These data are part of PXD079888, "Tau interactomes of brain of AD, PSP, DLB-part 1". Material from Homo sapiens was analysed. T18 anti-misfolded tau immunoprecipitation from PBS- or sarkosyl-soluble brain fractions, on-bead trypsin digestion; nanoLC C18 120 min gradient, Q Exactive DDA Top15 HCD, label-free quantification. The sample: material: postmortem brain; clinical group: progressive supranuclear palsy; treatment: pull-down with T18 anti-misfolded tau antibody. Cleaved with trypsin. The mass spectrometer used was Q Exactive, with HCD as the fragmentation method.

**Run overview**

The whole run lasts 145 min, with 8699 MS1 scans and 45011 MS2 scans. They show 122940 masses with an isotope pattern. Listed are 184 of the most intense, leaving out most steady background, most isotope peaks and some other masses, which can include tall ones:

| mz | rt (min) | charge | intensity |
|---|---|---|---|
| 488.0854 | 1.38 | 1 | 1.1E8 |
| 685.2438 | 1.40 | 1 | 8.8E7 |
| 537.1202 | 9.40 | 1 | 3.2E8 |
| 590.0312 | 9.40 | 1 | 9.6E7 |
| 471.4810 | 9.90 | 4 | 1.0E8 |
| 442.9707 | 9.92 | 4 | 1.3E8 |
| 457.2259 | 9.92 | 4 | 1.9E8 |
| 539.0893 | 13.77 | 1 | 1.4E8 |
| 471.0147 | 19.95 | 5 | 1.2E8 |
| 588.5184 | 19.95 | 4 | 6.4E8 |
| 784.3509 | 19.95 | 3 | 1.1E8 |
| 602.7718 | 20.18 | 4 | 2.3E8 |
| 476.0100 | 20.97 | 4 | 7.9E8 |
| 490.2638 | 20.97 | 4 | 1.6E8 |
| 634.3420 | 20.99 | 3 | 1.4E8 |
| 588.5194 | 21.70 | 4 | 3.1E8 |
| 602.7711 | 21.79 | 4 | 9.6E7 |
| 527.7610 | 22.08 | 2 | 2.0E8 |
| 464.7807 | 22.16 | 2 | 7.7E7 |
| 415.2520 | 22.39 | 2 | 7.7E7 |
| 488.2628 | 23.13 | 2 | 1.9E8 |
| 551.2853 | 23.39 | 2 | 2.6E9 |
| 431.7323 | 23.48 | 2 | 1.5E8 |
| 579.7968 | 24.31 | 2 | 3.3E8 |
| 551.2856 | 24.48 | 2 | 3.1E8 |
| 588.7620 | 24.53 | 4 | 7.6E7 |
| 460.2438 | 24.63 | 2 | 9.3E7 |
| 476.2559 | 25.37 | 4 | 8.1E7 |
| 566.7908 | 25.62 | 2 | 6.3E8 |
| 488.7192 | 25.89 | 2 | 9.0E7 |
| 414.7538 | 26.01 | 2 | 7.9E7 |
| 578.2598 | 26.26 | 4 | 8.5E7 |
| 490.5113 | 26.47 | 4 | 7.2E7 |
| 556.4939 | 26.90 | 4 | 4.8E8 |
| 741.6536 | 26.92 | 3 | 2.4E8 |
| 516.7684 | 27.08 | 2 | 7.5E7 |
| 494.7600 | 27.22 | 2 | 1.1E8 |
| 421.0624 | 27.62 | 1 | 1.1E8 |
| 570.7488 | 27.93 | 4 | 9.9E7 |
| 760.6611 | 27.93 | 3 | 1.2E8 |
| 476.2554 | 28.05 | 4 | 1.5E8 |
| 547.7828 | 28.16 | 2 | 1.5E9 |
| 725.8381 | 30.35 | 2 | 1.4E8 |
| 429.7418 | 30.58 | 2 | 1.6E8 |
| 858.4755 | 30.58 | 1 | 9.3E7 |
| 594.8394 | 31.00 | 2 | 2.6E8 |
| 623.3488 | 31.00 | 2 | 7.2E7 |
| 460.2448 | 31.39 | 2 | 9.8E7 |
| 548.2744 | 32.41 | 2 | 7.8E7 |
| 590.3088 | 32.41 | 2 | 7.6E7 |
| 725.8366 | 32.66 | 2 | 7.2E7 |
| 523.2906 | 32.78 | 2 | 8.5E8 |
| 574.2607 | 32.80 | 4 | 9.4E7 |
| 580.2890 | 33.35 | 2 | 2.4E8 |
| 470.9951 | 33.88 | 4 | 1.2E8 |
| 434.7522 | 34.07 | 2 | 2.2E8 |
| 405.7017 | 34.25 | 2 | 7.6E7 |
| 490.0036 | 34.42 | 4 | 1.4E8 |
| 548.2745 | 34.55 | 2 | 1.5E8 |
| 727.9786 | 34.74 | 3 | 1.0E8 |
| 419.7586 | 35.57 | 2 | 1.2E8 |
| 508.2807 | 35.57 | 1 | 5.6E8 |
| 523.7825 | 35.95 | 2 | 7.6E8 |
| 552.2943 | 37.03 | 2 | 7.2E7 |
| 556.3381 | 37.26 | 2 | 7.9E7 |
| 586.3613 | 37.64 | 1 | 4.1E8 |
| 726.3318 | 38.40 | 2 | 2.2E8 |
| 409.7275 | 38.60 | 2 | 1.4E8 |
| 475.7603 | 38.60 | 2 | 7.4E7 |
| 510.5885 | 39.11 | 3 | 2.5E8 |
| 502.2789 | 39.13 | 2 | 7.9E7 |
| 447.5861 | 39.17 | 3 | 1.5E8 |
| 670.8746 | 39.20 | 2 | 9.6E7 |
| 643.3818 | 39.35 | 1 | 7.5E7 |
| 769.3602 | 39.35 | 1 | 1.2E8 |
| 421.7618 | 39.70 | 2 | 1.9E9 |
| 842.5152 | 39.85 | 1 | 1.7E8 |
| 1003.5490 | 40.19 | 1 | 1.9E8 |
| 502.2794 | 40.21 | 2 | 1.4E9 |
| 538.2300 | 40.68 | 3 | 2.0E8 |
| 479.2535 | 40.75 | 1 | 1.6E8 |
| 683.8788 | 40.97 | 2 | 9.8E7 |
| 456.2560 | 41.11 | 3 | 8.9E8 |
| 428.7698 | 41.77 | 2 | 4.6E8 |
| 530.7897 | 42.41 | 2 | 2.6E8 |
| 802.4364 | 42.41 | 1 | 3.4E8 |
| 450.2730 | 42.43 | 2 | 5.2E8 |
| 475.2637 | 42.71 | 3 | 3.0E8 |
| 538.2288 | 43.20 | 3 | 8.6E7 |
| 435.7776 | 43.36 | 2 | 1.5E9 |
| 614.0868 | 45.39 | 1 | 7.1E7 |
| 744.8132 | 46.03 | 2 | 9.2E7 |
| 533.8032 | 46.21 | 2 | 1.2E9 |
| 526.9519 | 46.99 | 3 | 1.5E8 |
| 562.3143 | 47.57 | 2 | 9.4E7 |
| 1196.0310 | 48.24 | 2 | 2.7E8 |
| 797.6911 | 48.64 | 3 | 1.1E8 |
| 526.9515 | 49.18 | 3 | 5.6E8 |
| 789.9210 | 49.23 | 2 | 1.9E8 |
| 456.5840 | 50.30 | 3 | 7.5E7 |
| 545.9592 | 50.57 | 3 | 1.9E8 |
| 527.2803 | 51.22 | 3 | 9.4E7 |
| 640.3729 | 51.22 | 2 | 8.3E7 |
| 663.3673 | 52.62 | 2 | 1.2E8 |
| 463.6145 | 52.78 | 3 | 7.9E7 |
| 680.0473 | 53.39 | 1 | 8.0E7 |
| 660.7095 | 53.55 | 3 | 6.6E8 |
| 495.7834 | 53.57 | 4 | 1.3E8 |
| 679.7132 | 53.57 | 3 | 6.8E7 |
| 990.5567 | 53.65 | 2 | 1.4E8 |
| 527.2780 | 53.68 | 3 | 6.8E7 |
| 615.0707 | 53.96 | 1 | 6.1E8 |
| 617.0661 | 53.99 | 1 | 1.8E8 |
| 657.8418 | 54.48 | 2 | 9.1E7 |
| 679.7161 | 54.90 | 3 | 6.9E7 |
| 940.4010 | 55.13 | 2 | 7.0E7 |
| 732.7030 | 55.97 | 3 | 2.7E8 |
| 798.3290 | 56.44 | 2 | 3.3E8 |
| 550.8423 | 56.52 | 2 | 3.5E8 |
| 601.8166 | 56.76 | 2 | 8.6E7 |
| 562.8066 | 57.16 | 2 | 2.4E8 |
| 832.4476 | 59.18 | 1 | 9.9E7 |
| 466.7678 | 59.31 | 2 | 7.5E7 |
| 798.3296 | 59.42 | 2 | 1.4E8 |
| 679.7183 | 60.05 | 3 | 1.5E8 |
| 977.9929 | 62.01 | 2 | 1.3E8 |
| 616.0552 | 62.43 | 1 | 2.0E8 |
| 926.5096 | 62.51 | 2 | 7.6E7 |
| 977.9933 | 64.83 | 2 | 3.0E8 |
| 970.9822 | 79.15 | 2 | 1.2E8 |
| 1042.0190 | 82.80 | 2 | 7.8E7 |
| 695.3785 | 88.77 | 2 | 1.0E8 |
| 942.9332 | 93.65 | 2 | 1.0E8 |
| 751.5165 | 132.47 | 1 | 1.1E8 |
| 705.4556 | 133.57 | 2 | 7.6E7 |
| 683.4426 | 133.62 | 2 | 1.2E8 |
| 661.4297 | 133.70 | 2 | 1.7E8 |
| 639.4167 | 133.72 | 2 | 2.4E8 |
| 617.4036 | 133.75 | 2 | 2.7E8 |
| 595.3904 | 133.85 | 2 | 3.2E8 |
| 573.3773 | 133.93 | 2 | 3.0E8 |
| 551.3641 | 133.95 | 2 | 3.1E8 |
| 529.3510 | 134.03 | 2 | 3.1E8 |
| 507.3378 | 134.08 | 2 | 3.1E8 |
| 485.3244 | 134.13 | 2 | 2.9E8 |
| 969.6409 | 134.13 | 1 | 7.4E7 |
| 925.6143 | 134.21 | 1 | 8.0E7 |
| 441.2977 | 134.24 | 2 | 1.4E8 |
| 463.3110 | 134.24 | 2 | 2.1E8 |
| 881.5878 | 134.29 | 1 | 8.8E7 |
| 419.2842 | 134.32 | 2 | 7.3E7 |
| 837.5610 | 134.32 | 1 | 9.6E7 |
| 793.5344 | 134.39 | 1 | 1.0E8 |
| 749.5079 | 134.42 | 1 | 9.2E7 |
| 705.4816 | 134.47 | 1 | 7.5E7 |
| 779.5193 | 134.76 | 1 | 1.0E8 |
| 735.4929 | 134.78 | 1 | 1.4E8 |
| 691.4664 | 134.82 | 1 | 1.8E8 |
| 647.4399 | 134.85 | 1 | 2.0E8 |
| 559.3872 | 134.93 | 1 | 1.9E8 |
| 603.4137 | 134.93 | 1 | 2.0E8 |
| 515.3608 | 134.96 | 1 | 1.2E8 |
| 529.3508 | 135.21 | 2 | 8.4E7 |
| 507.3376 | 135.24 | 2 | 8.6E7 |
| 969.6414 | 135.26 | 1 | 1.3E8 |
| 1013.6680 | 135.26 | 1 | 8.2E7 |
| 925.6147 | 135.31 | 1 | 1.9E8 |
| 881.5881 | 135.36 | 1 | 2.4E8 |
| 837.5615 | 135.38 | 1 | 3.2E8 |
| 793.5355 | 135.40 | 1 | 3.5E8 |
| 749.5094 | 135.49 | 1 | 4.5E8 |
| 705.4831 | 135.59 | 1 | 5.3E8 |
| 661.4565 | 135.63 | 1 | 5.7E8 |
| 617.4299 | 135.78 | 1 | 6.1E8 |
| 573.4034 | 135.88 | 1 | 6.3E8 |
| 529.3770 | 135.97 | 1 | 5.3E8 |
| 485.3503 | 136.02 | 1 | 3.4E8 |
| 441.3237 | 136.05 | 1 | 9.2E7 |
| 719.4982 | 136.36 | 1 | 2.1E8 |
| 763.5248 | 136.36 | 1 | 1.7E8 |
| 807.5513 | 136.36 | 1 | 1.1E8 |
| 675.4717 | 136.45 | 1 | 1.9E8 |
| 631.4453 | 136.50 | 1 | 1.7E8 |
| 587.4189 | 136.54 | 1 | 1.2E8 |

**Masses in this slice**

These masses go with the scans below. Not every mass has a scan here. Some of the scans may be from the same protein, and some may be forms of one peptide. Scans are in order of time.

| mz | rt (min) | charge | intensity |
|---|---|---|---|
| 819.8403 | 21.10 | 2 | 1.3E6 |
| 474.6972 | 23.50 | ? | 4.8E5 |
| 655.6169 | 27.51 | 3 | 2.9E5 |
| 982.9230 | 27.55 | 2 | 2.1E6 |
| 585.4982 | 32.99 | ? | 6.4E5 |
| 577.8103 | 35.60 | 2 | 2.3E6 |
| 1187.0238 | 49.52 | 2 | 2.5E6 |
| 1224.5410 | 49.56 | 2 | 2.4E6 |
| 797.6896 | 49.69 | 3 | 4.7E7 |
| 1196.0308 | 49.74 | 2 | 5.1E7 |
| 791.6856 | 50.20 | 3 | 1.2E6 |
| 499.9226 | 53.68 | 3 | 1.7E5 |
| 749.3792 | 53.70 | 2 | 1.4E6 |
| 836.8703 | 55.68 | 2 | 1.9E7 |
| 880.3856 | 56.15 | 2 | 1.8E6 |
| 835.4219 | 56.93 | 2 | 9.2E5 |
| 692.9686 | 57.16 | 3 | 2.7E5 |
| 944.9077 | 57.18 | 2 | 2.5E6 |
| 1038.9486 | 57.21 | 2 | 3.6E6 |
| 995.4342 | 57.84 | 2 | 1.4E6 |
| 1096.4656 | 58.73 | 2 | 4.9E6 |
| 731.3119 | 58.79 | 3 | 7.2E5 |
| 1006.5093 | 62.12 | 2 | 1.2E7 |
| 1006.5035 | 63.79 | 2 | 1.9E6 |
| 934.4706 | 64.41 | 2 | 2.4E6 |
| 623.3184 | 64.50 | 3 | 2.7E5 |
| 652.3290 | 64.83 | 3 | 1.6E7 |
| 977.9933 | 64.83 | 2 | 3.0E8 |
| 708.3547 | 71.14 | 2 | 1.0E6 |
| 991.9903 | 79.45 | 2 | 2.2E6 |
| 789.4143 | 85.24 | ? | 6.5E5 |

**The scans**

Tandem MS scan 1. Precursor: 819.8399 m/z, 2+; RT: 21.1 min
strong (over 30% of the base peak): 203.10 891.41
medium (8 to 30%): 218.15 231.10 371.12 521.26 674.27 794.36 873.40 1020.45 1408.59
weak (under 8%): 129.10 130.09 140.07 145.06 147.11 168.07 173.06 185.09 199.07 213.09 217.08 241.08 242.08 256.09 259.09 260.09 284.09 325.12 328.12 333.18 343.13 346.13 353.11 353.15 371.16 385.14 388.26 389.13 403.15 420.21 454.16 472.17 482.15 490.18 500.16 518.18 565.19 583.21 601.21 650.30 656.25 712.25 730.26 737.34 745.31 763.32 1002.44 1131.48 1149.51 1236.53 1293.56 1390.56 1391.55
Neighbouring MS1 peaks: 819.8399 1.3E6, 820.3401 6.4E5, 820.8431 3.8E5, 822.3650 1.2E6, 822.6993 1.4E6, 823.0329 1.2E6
Match: TEDGSEEPGSETSDAK (high, 99%)
Peaks accounted for: y9 891.41 | a2 203.10 | b2 231.10 | y5 521.26 | y2 218.15 | y14 1408.59 | y10 1020.45 | y8 794.36 | y9-18 873.40 | int. SE-18 199.07 | b3 346.13 | y10-18 1002.44 | y1 147.11 | y4 420.21 | y11 1149.51 | y1-18 129.10 | y7 737.34 | int. SE 217.08 | y12 1236.53 | int. EDGS 389.13 | y3 333.18 | y13 1293.56 | int. GS 145.06 | int. DGS 260.09 | y6 650.30 | b7-18 730.26 | int. DGS-18 242.08 | b6-18 601.21 | b2-18 213.09 | int. EE 259.09 | b3-18 328.12 | int. EPGS 371.16 | b5-18 472.17 | y1-17 130.09 | y11-18 1131.48 | b5 490.18 | y14-17 1391.55 | b4 403.15 | b4-18 385.14 | int. DG 173.06 | y14-18 1390.56 | int. EE-18 241.08

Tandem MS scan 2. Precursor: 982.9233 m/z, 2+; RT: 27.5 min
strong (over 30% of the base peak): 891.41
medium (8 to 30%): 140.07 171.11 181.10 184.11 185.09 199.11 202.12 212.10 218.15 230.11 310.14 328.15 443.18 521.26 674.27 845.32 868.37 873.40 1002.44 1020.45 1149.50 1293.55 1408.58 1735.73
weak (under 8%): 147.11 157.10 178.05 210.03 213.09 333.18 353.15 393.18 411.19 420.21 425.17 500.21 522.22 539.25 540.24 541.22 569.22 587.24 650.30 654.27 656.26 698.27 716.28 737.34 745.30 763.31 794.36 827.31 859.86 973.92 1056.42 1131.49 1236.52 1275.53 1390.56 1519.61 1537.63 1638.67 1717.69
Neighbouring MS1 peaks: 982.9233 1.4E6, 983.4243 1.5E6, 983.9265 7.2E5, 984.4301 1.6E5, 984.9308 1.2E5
Against scan 1, this peptide measures about 326.17 Da heavier. The peaks in common include scan 1's y7, y8, y9, y10, y11, y12, y13 and y14.
Match: QTPTEDGSEEPGSETSDAK (high, 99%)
Peaks accounted for: y9 891.41 | int. PTED 443.18 | y13 1293.55 | y14 1408.58 | y2 218.15 | y5 521.26 | y17 1735.73 | b3-17 310.14 | y10 1020.45 | b2-18 212.10 | int. TP-28 171.11 | b2 230.11 | int. PTE 328.15 | a2 202.12 | int. TP 199.11 | y17(2+) 868.37 | int. TP-18 181.10 | y11 1149.50 | y9-18 873.40 | y10-18 1002.44 | y4 420.21 | y12 1236.52 | y8 794.36 | y1 147.11 | b10-18 1056.42 | y6 650.30 | y15 1537.63 | b2-17 213.09 | y7 737.34 | b6-18 654.27 | y3 333.18 | y15-18 1519.61 | y16 1638.67 | b4-17 411.19 | prec-18(2+) 973.92 | int. PTEDGS 587.24 | y13-18 1275.53 | y11-18 1131.49 | b5-17 540.24 | b5-18 539.25 | y14-18 1390.56 | y17-17(2+) 859.86

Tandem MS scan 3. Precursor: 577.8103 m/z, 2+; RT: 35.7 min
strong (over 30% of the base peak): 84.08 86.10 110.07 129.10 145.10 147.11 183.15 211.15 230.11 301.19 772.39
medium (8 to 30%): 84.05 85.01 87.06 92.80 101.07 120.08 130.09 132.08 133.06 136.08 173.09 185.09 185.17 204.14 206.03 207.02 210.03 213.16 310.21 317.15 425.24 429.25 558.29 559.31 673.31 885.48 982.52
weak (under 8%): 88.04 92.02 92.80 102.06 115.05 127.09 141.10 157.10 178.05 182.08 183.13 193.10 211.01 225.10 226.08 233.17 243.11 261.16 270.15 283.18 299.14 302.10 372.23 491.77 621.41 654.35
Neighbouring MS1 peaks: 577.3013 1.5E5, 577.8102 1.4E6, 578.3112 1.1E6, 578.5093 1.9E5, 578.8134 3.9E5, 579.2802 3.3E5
Match: TAPLVDEGAPGK (high, 99%)
Peaks accounted for: y3 301.19 | imm. K-17 84.08 | a2 145.10 | imm. L/I 86.10 | y1-18 129.10 | y8 772.39 | y1 147.11 | imm. E-18 84.05 | y7 673.31 | b2 173.09 | y9 885.48 | y2 204.14 | y1-17 130.09 | int. PLVD 425.24 | y6 558.29 | y10 982.52 | y5 429.25 | int. PLV 310.21 | imm. E 102.06 | y4 372.23 | b3 270.15 | y10(2+) 491.77 | imm. D 88.04 | y3-18 283.18 | int. DEG 302.10

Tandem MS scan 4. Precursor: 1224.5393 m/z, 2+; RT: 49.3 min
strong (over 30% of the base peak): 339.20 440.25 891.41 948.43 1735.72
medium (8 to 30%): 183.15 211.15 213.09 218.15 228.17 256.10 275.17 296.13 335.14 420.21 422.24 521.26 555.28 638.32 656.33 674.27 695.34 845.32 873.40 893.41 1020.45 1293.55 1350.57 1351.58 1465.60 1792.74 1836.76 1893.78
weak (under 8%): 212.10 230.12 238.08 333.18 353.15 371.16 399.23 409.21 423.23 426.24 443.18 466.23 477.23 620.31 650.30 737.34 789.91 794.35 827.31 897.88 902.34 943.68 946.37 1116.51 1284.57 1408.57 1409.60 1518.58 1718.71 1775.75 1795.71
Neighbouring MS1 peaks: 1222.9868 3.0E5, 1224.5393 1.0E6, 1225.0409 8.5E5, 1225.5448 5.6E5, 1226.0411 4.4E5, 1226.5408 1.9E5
Relative to scan 2, the neutral mass is about 483.23 Da heavier. Shared peaks include scan 2's y3, y4, y5, y6, y7, y8, y9 and y10.
Match: ESPLQTPTEDGSE(+57.02)EPGSETSDAK (low, 60%); else another sequence or form (low, 40%)
Peaks accounted for: y9 891.41 | int. PLQ 339.20 | int. PLQT 440.25 | y17 1792.74 | y12 1293.55 | y5 521.26 | b3-18 296.13 | y2 218.15 | b6-18 638.32 | y13 isotope 1351.58 | y14 1465.60 | y13 1350.57 | y10 1020.45 | y4 420.21 | y18 1893.78 | b6 656.33 | b5 555.28 | y9-18 873.40 | y17-17 1775.75 | int. SPLQ 426.24 | int. PTED 443.18 | y3 333.18 | b4-18 409.21 | y8 794.35 | y6 650.30 | y21(2+) 1116.51 | int. EPGS 371.16 | y7 737.34

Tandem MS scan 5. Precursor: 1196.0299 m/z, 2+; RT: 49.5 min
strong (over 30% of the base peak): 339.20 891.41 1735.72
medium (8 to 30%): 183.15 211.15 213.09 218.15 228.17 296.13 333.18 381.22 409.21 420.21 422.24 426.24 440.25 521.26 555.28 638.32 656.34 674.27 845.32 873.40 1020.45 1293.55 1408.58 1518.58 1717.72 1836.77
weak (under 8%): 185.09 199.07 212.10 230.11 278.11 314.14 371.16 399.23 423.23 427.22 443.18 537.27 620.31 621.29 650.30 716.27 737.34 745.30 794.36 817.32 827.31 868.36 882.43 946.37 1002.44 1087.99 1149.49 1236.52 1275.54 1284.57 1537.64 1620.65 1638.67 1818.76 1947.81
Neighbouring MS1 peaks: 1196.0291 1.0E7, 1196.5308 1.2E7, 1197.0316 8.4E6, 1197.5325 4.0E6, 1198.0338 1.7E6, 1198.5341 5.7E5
Relative to scan 2, the neutral mass is about 426.21 Da heavier. Recurring here: that scan's y10, y11, y12, y13, y14, y16, y17 and y17(2+).
Match: ESPLQTPTEDGSEEPGSETSDAK (high, 99%)
Peaks accounted for: y9 891.41 | y17 1735.72 | int. PLQ 339.20 | b3-18 296.13 | y13 1293.55 | y2 218.15 | b6-18 638.32 | int. PLQT 440.25 | int. PL-28 183.15 | y18 1836.77 | y14 1408.58 | int. PL 211.15 | y5 521.26 | y10 1020.45 | y17-18 1717.72 | b4-18 409.21 | y3 333.18 | int. SPLQ 426.24 | y4 420.21 | y9-18 873.40 | b5 555.28 | int. QT 230.11 | b4 427.22 | a4 399.23 | int. PTED 443.18 | int. QT-18 212.10 | y10-18 1002.44 | y17(2+) 868.36 | b3 314.14 | y12 1236.52 | y16 1638.67 | y6 650.30 | y8 794.36 | y11 1149.49 | b5-18 537.27 | y7 737.34 | y18-18 1818.76 | y19-17 1947.81 | y16-18 1620.65 | b2-18 199.07 | y21(2+) 1087.99 | int. EPGS 371.16 | int. SP 185.09 | y13-18 1275.54

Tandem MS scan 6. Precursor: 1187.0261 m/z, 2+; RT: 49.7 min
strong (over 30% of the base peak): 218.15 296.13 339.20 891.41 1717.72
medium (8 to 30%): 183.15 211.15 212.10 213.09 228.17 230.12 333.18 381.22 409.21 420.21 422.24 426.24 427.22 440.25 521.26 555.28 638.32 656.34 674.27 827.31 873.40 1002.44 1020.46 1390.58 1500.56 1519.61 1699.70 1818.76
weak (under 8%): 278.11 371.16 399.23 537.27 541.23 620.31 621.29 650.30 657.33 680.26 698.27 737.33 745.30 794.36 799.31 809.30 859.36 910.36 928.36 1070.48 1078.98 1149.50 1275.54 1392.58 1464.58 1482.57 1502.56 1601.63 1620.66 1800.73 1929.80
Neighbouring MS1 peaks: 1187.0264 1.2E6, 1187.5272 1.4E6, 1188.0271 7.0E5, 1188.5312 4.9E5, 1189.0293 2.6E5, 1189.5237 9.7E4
Relative to scan 5, this peptide measures about 18.01 Da lighter. Shared peaks include that scan's y4, y5, y6, y7, y8, y9, y10 and y11. Shifted by that mass, divided by the ion's charge: scan 5's y13 to 1275.54, y16 to 1620.66, y17 to 1717.72, y17(2+) to 859.36, y18 to 1818.76.
Match: ESPLQTPTEDGS(-18.01)EEPGSETSDAK (low, 60%); else ESPLQTPTED(-18.01)GSEEPGSETSDAK (very low, 30%); else another sequence or form (very low, 10%)
The peaks do not settle the modification site.
Peaks accounted for, assuming the first: y17 1717.72 | y9 891.41 | int. PLQ 339.20 | b3-18 296.13 | y2 218.15 | y18 1818.76 | int. PL-28 183.15 | int. PLQT 440.25 | b6-18 638.32 | int. PL 211.15 | y9-18 873.40 | y17-18 1699.70 | int. QT 230.12 | y5 521.26 | y4 420.21 | b4-18 409.21 | y3 333.18 | int. SPLQ 426.24 | y10 1020.46 | int. QT-18 212.10 | b4 427.22 | b5 555.28 | y15 1519.61 | y10-18 1002.44 | y21-17(2+) 1070.48 | y8 794.36 | y17(2+) 859.36 | y6 650.30 | y16 1620.66 | a4 399.23 | b5-18 537.27 | y13 1275.54 | y19-17 1929.80 | y11 1149.50 | int. EPGS 371.16 | y21(2+) 1078.98 | y7 737.33

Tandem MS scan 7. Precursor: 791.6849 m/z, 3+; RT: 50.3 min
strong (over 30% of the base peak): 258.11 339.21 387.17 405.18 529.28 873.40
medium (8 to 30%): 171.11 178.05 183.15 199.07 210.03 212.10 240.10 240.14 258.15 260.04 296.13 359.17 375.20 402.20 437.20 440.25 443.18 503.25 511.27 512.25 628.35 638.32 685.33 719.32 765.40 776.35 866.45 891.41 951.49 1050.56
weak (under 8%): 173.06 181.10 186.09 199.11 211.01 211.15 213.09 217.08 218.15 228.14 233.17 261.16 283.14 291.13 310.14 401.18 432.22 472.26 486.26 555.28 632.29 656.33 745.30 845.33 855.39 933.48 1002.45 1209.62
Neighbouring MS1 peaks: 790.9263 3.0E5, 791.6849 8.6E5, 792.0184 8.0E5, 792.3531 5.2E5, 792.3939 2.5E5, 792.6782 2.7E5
Against scan 5, the neutral mass is about 18.01 Da lighter. Shared peaks include that scan's b5 and y2. Moved by the same mass: that scan's y4 to 402.20, y5 to 503.25, y6 to 632.29, y7 to 719.32, y8 to 776.35.
Match: ESPLQTPTEDGSEEPGSETSD(-18.01)AK (medium, 65%); else ESPLQTPTEDGSEEPGSETS(-18.01)DAK (very low, 20%)
The peaks do not settle the modification site.
Peaks accounted for, assuming the first: y9 873.40 | int. PLQ 339.21 | y8 776.35 | y5 503.25 | b3-18 296.13 | y4 402.20 | b2-18 199.07 | b6-18 638.32 | y7 719.32 | y9(2+) 437.20 | int. PTED 443.18 | int. PLQT 440.25 | y9-18 855.39 | b5 555.28 | y2 218.15 | b6 656.33 | b2 217.08 | y6 632.29 | y10 1002.45

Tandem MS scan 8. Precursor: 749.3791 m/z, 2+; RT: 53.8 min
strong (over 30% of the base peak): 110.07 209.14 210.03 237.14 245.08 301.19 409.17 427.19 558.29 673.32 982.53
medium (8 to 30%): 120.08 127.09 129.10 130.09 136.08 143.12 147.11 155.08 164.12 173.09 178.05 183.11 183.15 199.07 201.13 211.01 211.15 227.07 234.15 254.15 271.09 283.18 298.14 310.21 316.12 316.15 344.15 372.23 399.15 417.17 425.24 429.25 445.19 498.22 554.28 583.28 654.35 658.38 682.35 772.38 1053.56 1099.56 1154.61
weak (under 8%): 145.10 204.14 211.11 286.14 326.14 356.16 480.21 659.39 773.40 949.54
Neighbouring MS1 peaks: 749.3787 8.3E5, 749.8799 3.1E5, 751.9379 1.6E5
Relative to scan 3, this peptide measures about 343.14 Da heavier. Shared peaks include that scan's y2, y3, y4, y5, y6, y7, y8 and y10.
Match: EDVTAPLVDEGAPGK (high, 99%)
Peaks accounted for: y3 301.19 | y10 982.53 | b2 245.08 | y7 673.32 | b4-18 427.19 | y6 558.29 | y1-18 129.10 | y5 429.25 | b2-18 227.07 | y8 772.38 | y1 147.11 | int. PLVD 425.24 | b3 344.15 | int. PLV 310.21 | b5-18 498.22 | y3-18 283.18 | int. PLVDE 554.28 | a3 316.15 | b4 445.19 | y1-17 130.09 | y11 1053.56 | y12 1154.61 | y4 372.23 | y2 204.14 | b3-18 326.14

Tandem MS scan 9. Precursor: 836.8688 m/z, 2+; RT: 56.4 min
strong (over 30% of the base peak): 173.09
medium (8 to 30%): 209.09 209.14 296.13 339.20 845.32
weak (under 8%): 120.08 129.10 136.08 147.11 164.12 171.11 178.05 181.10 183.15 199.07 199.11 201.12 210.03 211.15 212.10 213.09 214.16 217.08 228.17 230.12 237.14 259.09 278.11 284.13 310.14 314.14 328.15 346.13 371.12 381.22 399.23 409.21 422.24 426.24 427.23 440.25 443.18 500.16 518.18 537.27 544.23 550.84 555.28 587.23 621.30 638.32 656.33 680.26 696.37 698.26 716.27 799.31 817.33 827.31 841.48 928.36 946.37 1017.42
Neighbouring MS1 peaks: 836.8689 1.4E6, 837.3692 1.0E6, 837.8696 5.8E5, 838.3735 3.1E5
Compared with scan 5, the neutral mass is about 718.32 Da lighter. The peaks in common include that scan's b3 and b5. Moved by the same mass: scan 5's y9 to 173.09 (y2 here).
Match: ESPLQTPTEDGSEEPG (fairly high, 90%)
Peaks accounted for: y2 173.09 | int. PLQ 339.20 | b3-18 296.13 | b6-18 638.32 | int. PLQT 440.25 | int. PTE-18 310.14 | b6 656.33 | int. PTED 443.18 | y3-18 284.13 | b2-18 199.07 | int. PTE 328.15 | int. SPLQ 426.24 | b2 217.08 | b5 555.28 | int. PTEDGS 587.23 | b4-18 409.21 | b5-18 537.27 | int. TED 346.13 | b3 314.14

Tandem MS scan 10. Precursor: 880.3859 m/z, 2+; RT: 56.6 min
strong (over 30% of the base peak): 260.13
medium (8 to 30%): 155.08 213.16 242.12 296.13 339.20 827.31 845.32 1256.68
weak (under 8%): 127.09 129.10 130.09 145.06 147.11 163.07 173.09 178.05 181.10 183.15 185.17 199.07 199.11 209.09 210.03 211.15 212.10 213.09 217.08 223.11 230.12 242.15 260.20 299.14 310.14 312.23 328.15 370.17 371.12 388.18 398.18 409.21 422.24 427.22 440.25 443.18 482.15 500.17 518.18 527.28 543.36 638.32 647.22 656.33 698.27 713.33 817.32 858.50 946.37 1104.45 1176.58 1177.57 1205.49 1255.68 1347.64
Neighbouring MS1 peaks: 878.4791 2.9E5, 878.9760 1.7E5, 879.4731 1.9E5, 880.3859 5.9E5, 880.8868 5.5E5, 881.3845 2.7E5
Against scan 9, the neutral mass is about 87.03 Da heavier. Recurring here: scan 9's b2 and b6. Shifted by that mass: scan 9's y2 to 260.13 (y3 here).
Match: ESPLQTPTEDGSEEPGS (fairly high, 90%)
Peaks accounted for: y3 260.13 | int. PLQ 339.20 | y3-18 242.12 | b3-18 296.13 | y2 163.07 | b6-18 638.32 | int. PLQT 440.25 | int. PTE 328.15 | int. PTE-18 310.14 | y2-18 145.06 | b6 656.33 | b2-18 199.07 | b4 427.22 | y11 1104.45 | b2 217.08 | b4-18 409.21 | y12 1205.49

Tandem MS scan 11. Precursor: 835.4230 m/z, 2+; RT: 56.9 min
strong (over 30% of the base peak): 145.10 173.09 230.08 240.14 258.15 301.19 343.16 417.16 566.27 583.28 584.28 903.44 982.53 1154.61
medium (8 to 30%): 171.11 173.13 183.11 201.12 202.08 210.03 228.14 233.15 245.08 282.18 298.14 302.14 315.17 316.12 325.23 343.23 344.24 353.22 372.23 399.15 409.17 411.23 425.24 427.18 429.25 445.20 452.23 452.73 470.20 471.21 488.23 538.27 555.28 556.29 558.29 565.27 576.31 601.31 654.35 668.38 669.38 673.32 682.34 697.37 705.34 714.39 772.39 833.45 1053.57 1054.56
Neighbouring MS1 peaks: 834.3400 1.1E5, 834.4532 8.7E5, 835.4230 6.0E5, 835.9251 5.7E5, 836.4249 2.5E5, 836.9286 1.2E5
Compared with scan 8, the neutral mass is about 172.09 Da heavier. The peaks in common include that scan's y4, y5, y6, y7, y8, y10, y11 and y12. Shifted by that mass: that scan's b2 to 417.16 (b4 here).
Match: TAEDVTAPLVDEGAPGK (high, 99%)
Peaks accounted for: y10 982.53 | y3 301.19 | b2 173.09 | b4 417.16 | y12 1154.61 | a2 145.10 | int. AED 316.12 | y5 429.25 | y6 558.29 | y11 1053.57 | int. PLVD 425.24 | b4-18 399.15 | y7 673.32 | int. APL 282.18 | b3 302.14 | y4 372.23 | y8 772.39 | int. EDVT 445.20

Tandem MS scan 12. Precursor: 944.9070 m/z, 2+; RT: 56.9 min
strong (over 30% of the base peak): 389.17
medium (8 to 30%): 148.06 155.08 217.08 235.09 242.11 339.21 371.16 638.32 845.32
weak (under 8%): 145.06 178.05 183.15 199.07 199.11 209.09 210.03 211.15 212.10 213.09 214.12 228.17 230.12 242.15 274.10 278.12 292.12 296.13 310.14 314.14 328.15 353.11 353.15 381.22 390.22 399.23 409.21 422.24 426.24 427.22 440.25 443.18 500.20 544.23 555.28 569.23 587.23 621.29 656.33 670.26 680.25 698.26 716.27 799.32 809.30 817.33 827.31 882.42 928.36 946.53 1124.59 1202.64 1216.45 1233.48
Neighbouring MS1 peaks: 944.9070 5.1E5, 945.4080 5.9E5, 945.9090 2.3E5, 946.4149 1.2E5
Against scan 10, this peptide measures about 129.04 Da heavier. Recurring here: scan 10's b2, b4 and b6. Moved by the same mass: that scan's y2 to 292.12 (y3 here), y3 to 389.17 (y4 here), y11 to 1233.48 (y12 here).
Match: ESPLQTPTEDGSEEPGSE (high, 99%)
Peaks accounted for: y4 389.17 | y2 235.09 | int. PG 155.08 | int. PLQ 339.21 | int. PGS 242.11 | y4-18 371.16 | b2 217.08 | b6-18 638.32 | y1 148.06 | int. PTED 443.18 | y3 292.12 | int. PL-28 183.15 | b3-18 296.13 | int. PLQT 440.25 | y3-18 274.10 | y7-18 716.27 | int. PL 211.15 | int. SPLQ 426.24 | b2-18 199.07 | b6 656.33 | int. PTEDGS 587.23 | y5-18 500.20 | int. PTE-18 310.14 | b4-18 409.21 | int. PTE 328.15 | y12 1233.48 | a4 399.23 | int. QT 230.12 | b4 427.22 | int. QT-18 212.10 | b3 314.14 | b5 555.28 | int. LQ 242.15 | int. TP 199.11 | int. GS 145.06

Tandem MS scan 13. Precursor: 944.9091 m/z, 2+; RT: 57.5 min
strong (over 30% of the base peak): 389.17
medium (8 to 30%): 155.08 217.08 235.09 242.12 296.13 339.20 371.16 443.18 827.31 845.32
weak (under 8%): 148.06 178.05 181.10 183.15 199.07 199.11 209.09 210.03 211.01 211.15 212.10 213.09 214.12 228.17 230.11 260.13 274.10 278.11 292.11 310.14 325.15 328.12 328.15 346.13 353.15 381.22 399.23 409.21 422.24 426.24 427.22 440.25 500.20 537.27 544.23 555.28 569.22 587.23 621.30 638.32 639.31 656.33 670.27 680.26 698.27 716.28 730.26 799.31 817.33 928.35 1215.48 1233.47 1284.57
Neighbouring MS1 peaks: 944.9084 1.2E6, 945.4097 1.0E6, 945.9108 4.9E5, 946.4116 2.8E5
The same precursor as scan 12. Shared peaks include that scan's b4, b5, b6, y1, y2, y3, y4 and y12.
Match: ESPLQTPTEDGSEEPGSE (fairly high, 90%)
Peaks accounted for: y4 389.17 | int. PLQ 339.20 | y2 235.09 | int. PGS 242.12 | y4-18 371.16 | int. PG 155.08 | b2 217.08 | b3-18 296.13 | int. PTED 443.18 | y3 292.11 | y1 148.06 | b6-18 638.32 | int. PL-28 183.15 | int. PLQT 440.25 | y3-18 274.10 | int. PL 211.15 | y7-18 716.28 | b6 656.33 | y12 1233.47 | b5 555.28 | int. PTE 328.15 | int. QT 230.11 | b2-18 199.07 | y5-18 500.20 | b4 427.22 | a4 399.23 | b4-18 409.21 | int. SPLQ 426.24 | int. QT-18 212.10 | int. PTE-18 310.14 | y12-18 1215.48 | int. TP 199.11 | int. TED-18 328.12 | int. TED 346.13 | b5-18 537.27 | int. PTEDGS 587.23 | int. TP-18 181.10

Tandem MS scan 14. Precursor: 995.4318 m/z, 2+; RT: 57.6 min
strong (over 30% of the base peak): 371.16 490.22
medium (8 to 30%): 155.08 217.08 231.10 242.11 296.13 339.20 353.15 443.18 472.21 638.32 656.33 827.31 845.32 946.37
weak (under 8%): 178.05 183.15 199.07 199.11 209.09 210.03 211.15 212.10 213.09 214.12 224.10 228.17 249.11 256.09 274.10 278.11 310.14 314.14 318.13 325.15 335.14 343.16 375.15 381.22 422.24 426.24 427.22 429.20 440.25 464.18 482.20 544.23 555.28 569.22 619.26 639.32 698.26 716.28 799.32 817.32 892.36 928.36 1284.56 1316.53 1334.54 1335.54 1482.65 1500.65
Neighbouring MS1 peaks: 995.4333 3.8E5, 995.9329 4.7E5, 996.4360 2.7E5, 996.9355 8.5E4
Against scan 13, this peptide measures about 101.05 Da heavier. The peaks in common include that scan's b2, b4, b5 and b6. Shifted by that mass: that scan's y1 to 249.11 (y2 here), y4 to 490.22 (y5 here), y12 to 1334.54 (y13 here).
Match: ESPLQTPTEDGSEEPGSET (high, 99%)
Peaks accounted for: y5 490.22 | int. EPGS 371.16 | int. PLQ 339.20 | int. PGS 242.11 | b3-18 296.13 | b2 217.08 | b6-18 638.32 | int. PG 155.08 | y5-18 472.21 | b6 656.33 | y2-18 231.10 | int. PTED 443.18 | int. PLQT 440.25 | b2-18 199.07 | int. PL-28 183.15 | int. PGS-18 224.10 | int. PL 211.15 | b5 555.28 | y3-18 318.13 | y8-18 817.32 | b4 427.22 | int. SPLQ 426.24 | y13 isotope 1335.54 | y13-18 1316.53 | b14 1500.65 | int. GSE 274.10 | y2 249.11 | y6 619.26 | b3 314.14 | int. GSE-18 256.09 | y9 892.36 | int. TP 199.11 | int. TPTE 429.20 | y4-18 375.15 | y13 1334.54 | b14-18 1482.65

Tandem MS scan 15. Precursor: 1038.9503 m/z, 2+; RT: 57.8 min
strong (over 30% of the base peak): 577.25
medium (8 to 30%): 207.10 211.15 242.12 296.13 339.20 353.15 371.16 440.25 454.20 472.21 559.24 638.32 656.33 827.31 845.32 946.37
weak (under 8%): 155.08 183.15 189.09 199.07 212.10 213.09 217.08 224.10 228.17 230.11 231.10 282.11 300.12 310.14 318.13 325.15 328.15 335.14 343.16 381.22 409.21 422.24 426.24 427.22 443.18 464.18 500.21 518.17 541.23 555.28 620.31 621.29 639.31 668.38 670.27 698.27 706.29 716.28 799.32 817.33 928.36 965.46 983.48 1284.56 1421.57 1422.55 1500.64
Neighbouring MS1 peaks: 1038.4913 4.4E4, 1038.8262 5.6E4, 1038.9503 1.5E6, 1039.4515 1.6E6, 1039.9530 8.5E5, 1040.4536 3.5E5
Relative to scan 14, the neutral mass is about 87.04 Da heavier. The peaks in common include scan 14's b2, b4, b5, b6 and b14. Moved by the same mass: scan 14's y5 to 577.25 (y6 here), y6 to 706.29 (y7 here), y13 to 1421.57 (y14 here).
Match: ESPLQTPTEDGSEEPGSETS (fairly high, 90%)
Peaks accounted for: y6 577.25 | int. PLQ 339.20 | int. EPGS 371.16 | y6-18 559.24 | b6-18 638.32 | b3-18 296.13 | b6 656.33 | y2 207.10 | int. PGSET 472.21 | int. PGS 242.12 | int. PLQT 440.25 | int. PL 211.15 | y8-18 817.33 | int. PL-28 183.15 | y14 1421.57 | b2-18 199.07 | b5 555.28 | y3-18 318.13 | int. PG 155.08 | int. TE-18 213.09 | b2 217.08 | int. PGS-18 224.10 | int. PTED 443.18 | y7 706.29 | int. QT 230.11 | int. PTE 328.15 | b4 427.22 | a2 189.09 | b4-18 409.21 | int. TE 231.10 | int. PTE-18 310.14 | int. QT-18 212.10 | b9 983.48 | b9-18 965.46 | b14 1500.64

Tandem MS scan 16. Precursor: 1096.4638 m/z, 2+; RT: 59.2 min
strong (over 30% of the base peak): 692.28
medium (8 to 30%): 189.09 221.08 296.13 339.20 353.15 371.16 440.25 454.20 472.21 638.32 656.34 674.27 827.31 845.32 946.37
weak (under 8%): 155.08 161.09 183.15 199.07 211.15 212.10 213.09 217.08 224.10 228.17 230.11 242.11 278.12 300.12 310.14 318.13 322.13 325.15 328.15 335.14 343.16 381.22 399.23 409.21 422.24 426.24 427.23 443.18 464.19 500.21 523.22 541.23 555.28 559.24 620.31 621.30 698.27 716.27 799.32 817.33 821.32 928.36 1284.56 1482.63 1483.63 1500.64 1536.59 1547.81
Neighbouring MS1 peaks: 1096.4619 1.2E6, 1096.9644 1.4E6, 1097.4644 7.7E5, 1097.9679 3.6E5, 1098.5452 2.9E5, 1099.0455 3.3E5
Against scan 15, this peptide measures about 115.03 Da heavier. Shared peaks include scan 15's b2, b4, b5 and b14. Shifted by that mass: scan 15's y2 to 322.13 (y3 here), y6 to 692.28 (y7 here), y7 to 821.32 (y8 here), y14 to 1536.59 (y15 here).
Match: ESPLQTPTEDGSEEPGSETSD (fairly high, 90%)
Peaks accounted for: y7 692.28 | int. PLQ 339.20 | int. EPGS 371.16 | y7-18 674.27 | b6-18 638.32 | b3-18 296.13 | a2 189.09 | int. PLQT 440.25 | y2 221.08 | int. PGSET 472.21 | y15 1536.59 | int. PL-28 183.15 | int. PGS 242.11 | y3 322.13 | int. PL 211.15 | y8 821.32 | b2-18 199.07 | int. PTED 443.18 | b14 1500.64 | b2 217.08 | b4-18 409.21 | b5 555.28 | int. PGSETS 559.24 | int. QT 230.11 | int. PG 155.08 | int. QT-18 212.10 | b4 427.23 | int. SET 318.13 | int. PTE-18 310.14 | int. PGS-18 224.10 | int. PTE 328.15 | b14-17 1483.63 | b14-18 1482.63 | a4 399.23 | int. SET-18 300.12

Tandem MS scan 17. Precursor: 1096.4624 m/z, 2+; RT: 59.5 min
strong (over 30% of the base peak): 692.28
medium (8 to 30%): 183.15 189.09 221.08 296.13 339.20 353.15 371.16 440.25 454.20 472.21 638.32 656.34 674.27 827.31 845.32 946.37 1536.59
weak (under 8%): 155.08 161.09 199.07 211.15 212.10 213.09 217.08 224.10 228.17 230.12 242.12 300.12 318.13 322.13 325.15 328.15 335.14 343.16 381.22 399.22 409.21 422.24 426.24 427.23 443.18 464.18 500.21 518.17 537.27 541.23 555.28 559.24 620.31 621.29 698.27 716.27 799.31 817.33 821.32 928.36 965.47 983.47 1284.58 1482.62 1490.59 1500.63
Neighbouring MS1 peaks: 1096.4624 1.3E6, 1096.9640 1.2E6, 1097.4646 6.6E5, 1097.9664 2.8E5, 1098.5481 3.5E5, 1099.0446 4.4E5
Same precursor as scan 16 and at about the same time. Recurring here: scan 16's b2, b5, b14, y2, y3, y7, y8 and y15.
Match: ESPLQTPTEDGSEEPGSETSD (fairly high, 90%)
Peaks accounted for: y7 692.28 | int. PLQ 339.20 | int. EPGS 371.16 | b6-18 638.32 | y7-18 674.27 | b3-18 296.13 | a2 189.09 | int. PLQT 440.25 | y2 221.08 | int. PGSET 472.21 | int. PL-28 183.15 | y15 1536.59 | int. PGS 242.12 | int. PL 211.15 | y3 322.13 | y8 821.32 | b2-18 199.07 | b5 555.28 | b2 217.08 | int. QT 230.12 | int. PG 155.08 | int. PGSETS 559.24 | int. PTE 328.15 | int. QT-18 212.10 | b14 1500.63 | int. PTED 443.18 | int. PGS-18 224.10 | b4-18 409.21 | b9-18 965.47 | int. SET 318.13 | b14-18 1482.62 | b9 983.47 | b5-18 537.27 | int. SET-18 300.12

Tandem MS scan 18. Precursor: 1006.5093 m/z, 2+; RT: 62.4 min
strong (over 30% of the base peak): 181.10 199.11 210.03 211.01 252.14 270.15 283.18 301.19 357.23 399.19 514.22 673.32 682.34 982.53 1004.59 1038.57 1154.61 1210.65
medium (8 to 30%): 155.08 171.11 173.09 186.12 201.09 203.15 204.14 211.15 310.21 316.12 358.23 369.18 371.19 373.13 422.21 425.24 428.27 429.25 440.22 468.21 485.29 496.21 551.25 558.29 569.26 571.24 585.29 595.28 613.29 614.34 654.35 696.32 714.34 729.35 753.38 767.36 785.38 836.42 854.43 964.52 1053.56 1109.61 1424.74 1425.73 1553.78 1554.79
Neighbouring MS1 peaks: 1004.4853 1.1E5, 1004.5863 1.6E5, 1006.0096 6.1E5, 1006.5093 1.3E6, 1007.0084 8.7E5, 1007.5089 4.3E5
Match: STPTAED(+57.02)VTAPLVDEGAPGK (low, 40%); else another sequence or form (low, 60%)
Peaks accounted for: y10 982.53 | y3 301.19 | int. PTAE 399.19 | y3-18 283.18 | int. PTA-18 252.14 | y12 1154.61 | y7 673.32 | int. PTA 270.15 | y6 558.29 | int. PLVD 425.24 | y11 1053.56 | int. TPTA 371.19 | y5 429.25 | int. PLV 310.21 | y2-18 186.12 | y14 1425.73 | b4-18 369.18 | int. AED(+57.02) 373.13 | b5-18 440.22 | b6-18 569.26 | y10-18 964.52 | y2 204.14 | int. PTAED(+57.02) 571.24

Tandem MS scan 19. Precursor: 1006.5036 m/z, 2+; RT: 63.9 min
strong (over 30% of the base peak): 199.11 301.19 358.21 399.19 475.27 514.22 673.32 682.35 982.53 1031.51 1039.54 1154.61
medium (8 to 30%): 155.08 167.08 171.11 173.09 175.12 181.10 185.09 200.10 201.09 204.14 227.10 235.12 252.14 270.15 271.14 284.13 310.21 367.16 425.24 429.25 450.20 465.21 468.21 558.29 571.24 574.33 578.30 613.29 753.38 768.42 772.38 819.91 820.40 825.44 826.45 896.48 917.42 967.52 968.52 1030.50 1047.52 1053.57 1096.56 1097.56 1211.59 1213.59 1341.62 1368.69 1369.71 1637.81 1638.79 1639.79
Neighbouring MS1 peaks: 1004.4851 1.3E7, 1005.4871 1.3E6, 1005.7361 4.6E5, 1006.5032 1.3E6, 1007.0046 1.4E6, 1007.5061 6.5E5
Compared with scan 11, the neutral mass is about 342.16 Da heavier. Shared peaks include that scan's y3, y5, y6, y7, y8, y10, y11 and y12.
Match: (+57.02)-STPTAEDVTAPLVDEGAPGK (low, 60%); else STPTAE(+57.02)DVTAPLVDEGAPGK (very low, 10%); else another sequence or form (very low, 30%)
The peaks do not settle the modification site.
Peaks accounted for, assuming the first: y3 301.19 | y10 982.53 | int. PTAED 514.22 | y7 673.32 | y12 1154.61 | int. PTAE 399.19 | int. PTA-18 252.14 | y5 429.25 | y11 1053.57 | int. PTA 270.15 | y6 558.29 | y2 204.14 | int. PTAEDV 613.29 | y14 isotope 1369.71 | y14 1368.69 | int. PLV 310.21 | int. PLVD 425.24 | y8 772.38

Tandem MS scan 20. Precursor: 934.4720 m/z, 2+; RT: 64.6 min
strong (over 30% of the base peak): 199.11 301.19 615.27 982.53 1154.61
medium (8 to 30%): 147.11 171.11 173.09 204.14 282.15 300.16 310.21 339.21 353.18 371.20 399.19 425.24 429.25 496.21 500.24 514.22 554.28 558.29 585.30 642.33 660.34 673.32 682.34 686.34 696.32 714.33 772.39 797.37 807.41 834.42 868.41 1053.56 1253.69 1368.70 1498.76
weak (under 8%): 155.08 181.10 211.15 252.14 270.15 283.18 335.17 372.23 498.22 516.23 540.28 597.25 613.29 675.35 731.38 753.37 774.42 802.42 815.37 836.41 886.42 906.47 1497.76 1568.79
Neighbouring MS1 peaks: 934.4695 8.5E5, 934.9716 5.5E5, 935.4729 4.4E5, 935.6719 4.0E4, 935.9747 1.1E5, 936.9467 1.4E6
Relative to scan 11, the neutral mass is about 198.10 Da heavier. Shared peaks include scan 11's y3, y5, y6, y7, y8, y10, y11 and y12. Shifted by that mass: scan 11's b2 to 371.20 (b4 here), b3 to 500.24 (b5 here), b4 to 615.27 (b6 here).
Match: TPTAEDVTAPLVDEGAPGK (high, 99%)
Peaks accounted for: y3 301.19 | y10 982.53 | y12 1154.61 | b6 615.27 | b2 199.11 | int. PTAED 514.22 | y11 1053.56 | y5 429.25 | int. PLVD 425.24 | a2 171.11 | y7 673.32 | y6 558.29 | b4 371.20 | y2 204.14 | int. PTAE 399.19 | b5 500.24 | b4-18 353.18 | b7 714.33 | b3 300.16 | int. TA 173.09 | b3-18 282.15 | b7-18 696.32 | y14 1368.70 | a7 686.34 | int. PLVDE 554.28 | y1 147.11 | y13 1253.69 | y8 772.39 | y15 isotope 1498.76 | int. PLV 310.21 | b9-18 868.41 | b8-18 797.37 | int. PTAEDV 613.29 | b9 886.42 | b2-18 181.10 | int. PTA 270.15 | b6-18 597.25 | int. PTA-18 252.14 | y16 1568.79 | int. PG 155.08 | y3-18 283.18 | y15 1497.76 | y6-18 540.28 | int. PL 211.15 | b8 815.37

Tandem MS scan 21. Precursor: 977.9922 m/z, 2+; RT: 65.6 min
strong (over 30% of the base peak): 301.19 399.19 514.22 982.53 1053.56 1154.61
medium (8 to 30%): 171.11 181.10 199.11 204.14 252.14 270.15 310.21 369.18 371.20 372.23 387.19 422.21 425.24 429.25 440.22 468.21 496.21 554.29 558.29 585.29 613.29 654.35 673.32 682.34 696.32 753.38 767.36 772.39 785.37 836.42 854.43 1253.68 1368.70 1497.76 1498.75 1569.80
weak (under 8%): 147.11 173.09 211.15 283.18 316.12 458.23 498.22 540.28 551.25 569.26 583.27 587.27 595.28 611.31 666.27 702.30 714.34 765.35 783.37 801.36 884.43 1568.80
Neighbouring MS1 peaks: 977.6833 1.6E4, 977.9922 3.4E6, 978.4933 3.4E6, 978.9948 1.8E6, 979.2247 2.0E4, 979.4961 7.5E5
Against scan 20, the neutral mass is about 87.04 Da heavier. Recurring here: that scan's y8, y10, y11, y12, y13, y14, y15 and y16. Shifted by that mass: that scan's b3 to 387.19 (b4 here), b4 to 458.23 (b5 here), b5 to 587.27 (b6 here), b6 to 702.30 (b7 here), b7 to 801.36 (b8 here).
Match: STPTAEDVTAPLVDEGAPGK (high, 99%)
Peaks accounted for: y3 301.19 | y10 982.53 | int. PTAED 514.22 | y12 1154.61 | int. PTAE 399.19 | y11 1053.56 | int. TP 199.11 | int. PTA-18 252.14 | y7 673.32 | int. TP-18 181.10 | y5 429.25 | y6 558.29 | int. PLVD 425.24 | int. PTA 270.15 | int. TP-28 171.11 | y14 1368.70 | int. PTAEDV 613.29 | y13 1253.68 | y2 204.14 | y15 isotope 1498.75 | y8 772.39 | y4 372.23 | b5-18 440.22 | y15 1497.76 | int. PLV 310.21 | int. TPTA 371.20 | b4-18 369.18 | b4 387.19 | int. PLVDE 554.29 | y16 isotope 1569.80 | int. AED 316.12 | int. PL 211.15 | b6-18 569.26 | y1 147.11 | int. TA 173.09 | y16 1568.80 | y3-18 283.18 | y6-18 540.28 | b5 458.23 | b7 702.30 | b6 587.27 | int. PLVDEG 611.31 | b8 801.36

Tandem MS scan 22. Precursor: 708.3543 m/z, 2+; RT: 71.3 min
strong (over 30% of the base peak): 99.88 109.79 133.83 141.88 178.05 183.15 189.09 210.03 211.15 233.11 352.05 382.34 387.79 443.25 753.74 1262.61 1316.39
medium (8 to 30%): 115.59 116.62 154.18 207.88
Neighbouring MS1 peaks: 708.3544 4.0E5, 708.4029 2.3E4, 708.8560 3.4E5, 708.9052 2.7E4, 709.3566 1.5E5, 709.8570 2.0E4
Match: STPTAEDVTAPLVD (low, 60%); else another sequence or form (low, 40%)
Peaks accounted for: y4 443.25 | y2 233.11 | b2 189.09

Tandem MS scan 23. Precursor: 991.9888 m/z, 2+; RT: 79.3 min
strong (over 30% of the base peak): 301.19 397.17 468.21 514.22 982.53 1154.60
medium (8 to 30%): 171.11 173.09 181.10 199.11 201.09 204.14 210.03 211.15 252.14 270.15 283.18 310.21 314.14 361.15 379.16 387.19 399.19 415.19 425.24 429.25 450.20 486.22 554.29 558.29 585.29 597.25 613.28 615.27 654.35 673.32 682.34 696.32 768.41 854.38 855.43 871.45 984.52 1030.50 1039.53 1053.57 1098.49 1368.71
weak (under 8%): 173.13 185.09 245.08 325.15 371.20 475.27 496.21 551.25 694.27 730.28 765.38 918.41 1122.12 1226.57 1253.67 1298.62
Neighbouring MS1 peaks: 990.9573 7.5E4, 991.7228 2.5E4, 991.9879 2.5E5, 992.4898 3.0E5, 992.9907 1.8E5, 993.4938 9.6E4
Relative to scan 21, the neutral mass is about 27.99 Da heavier. The peaks in common include scan 21's y5, y6, y7, y10, y11, y12, y13 and y14. Moved by the same mass: scan 21's b4 to 415.19, b5 to 486.22, b6 to 615.27, b7 to 730.28.
Match: (+27.99)-STPTAEDVTAPLVDEGAPGK (medium, 80%); else another sequence or form (very low, 20%)
Peaks accounted for: y3 301.19 | int. PTAED 514.22 | y10 982.53 | b5-18 468.21 | b4-18 397.17 | y12 1154.60 | int. PTAE 399.19 | b4 415.19 | int. PLVD 425.24 | y7 673.32 | int. TP-18 181.10 | b5 486.22 | y11 1053.57 | int. TP 199.11 | b6 615.27 | y5 429.25 | int. PTAEDV 613.28 | int. PTA-18 252.14 | y6 558.29 | y2 204.14 | int. PLV 310.21 | int. TP-28 171.11 | y14 1368.71 | b3 314.14 | int. PTA 270.15 | b6-18 597.25 | int. TA 173.09 | y3-18 283.18 | int. PL 211.15 | a4 387.19 | b11 1098.49 | int. AE 201.09 | int. PLVDE 554.29 | y13 1253.67 | int. TPTA 371.20 | b7 730.28 | int. ED 245.08

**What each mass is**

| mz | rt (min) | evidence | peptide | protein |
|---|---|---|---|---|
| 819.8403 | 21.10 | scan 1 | TEDGSEEPGSETSDAK | MAPT |
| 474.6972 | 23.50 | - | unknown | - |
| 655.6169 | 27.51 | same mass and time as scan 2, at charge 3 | QTPTEDGSEEPGSETSDAK | MAPT |
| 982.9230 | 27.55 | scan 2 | QTPTEDGSEEPGSETSDAK | MAPT |
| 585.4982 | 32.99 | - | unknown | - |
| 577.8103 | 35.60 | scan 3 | TAPLVDEGAPGK | MAPT |
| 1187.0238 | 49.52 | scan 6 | ESPLQTPTEDGS(-18.01)EEPGSETSDAK (site uncertain) | MAPT |
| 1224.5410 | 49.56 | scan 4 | ESPLQTPTEDGSE(+57.02)EPGSETSDAK (uncertain) | MAPT, if the peptide is right |
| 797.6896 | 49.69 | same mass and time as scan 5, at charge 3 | ESPLQTPTEDGSEEPGSETSDAK | MAPT |
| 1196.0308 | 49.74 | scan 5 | ESPLQTPTEDGSEEPGSETSDAK | MAPT |
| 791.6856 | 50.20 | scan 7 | ESPLQTPTEDGSEEPGSETSD(-18.01)AK (site uncertain) | MAPT |
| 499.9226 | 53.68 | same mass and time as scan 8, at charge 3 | EDVTAPLVDEGAPGK | MAPT |
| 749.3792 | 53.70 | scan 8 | EDVTAPLVDEGAPGK | MAPT |
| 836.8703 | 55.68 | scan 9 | ESPLQTPTEDGSEEPG | MAPT |
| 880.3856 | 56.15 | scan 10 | ESPLQTPTEDGSEEPGS | MAPT |
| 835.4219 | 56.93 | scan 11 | TAEDVTAPLVDEGAPGK | MAPT |
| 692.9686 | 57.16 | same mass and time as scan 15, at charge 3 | ESPLQTPTEDGSEEPGSETS | MAPT |
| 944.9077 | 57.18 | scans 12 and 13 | ESPLQTPTEDGSEEPGSE | MAPT |
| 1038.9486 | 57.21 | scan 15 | ESPLQTPTEDGSEEPGSETS | MAPT |
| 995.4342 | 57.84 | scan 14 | ESPLQTPTEDGSEEPGSET | MAPT |
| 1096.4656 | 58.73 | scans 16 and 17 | ESPLQTPTEDGSEEPGSETSD | MAPT |
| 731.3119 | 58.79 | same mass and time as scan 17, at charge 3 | ESPLQTPTEDGSEEPGSETSD | MAPT |
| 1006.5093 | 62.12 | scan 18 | STPTAED(+57.02)VTAPLVDEGAPGK (only a guess) | MAPT, if the peptide is right |
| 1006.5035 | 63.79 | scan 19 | (+57.02)-STPTAEDVTAPLVDEGAPGK (uncertain) | MAPT, if the peptide is right |
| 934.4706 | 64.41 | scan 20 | TPTAEDVTAPLVDEGAPGK | MAPT |
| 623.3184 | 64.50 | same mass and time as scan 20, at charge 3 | TPTAEDVTAPLVDEGAPGK | MAPT |
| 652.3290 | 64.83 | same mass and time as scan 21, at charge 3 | STPTAEDVTAPLVDEGAPGK | MAPT |
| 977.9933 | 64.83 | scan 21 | STPTAEDVTAPLVDEGAPGK | MAPT |
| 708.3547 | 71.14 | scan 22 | STPTAEDVTAPLVD (uncertain) | MAPT, if the peptide is right |
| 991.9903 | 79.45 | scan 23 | (+27.99)-STPTAEDVTAPLVDEGAPGK (uncertain) | MAPT, if the peptide is right |
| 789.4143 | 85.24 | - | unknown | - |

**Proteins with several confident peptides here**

- Scans 1, 2, 3, 5, 6, 7, 8, 9, 10, 11, 12, 13, 14, 15, 16, 17, 20 and 21: 14 peptides of Microtubule-associated protein tau (MAPT, P10636). These scans cover residues 45-87 of its 758 residues. Scans 4, 18, 19, 22 and 23 may belong here too.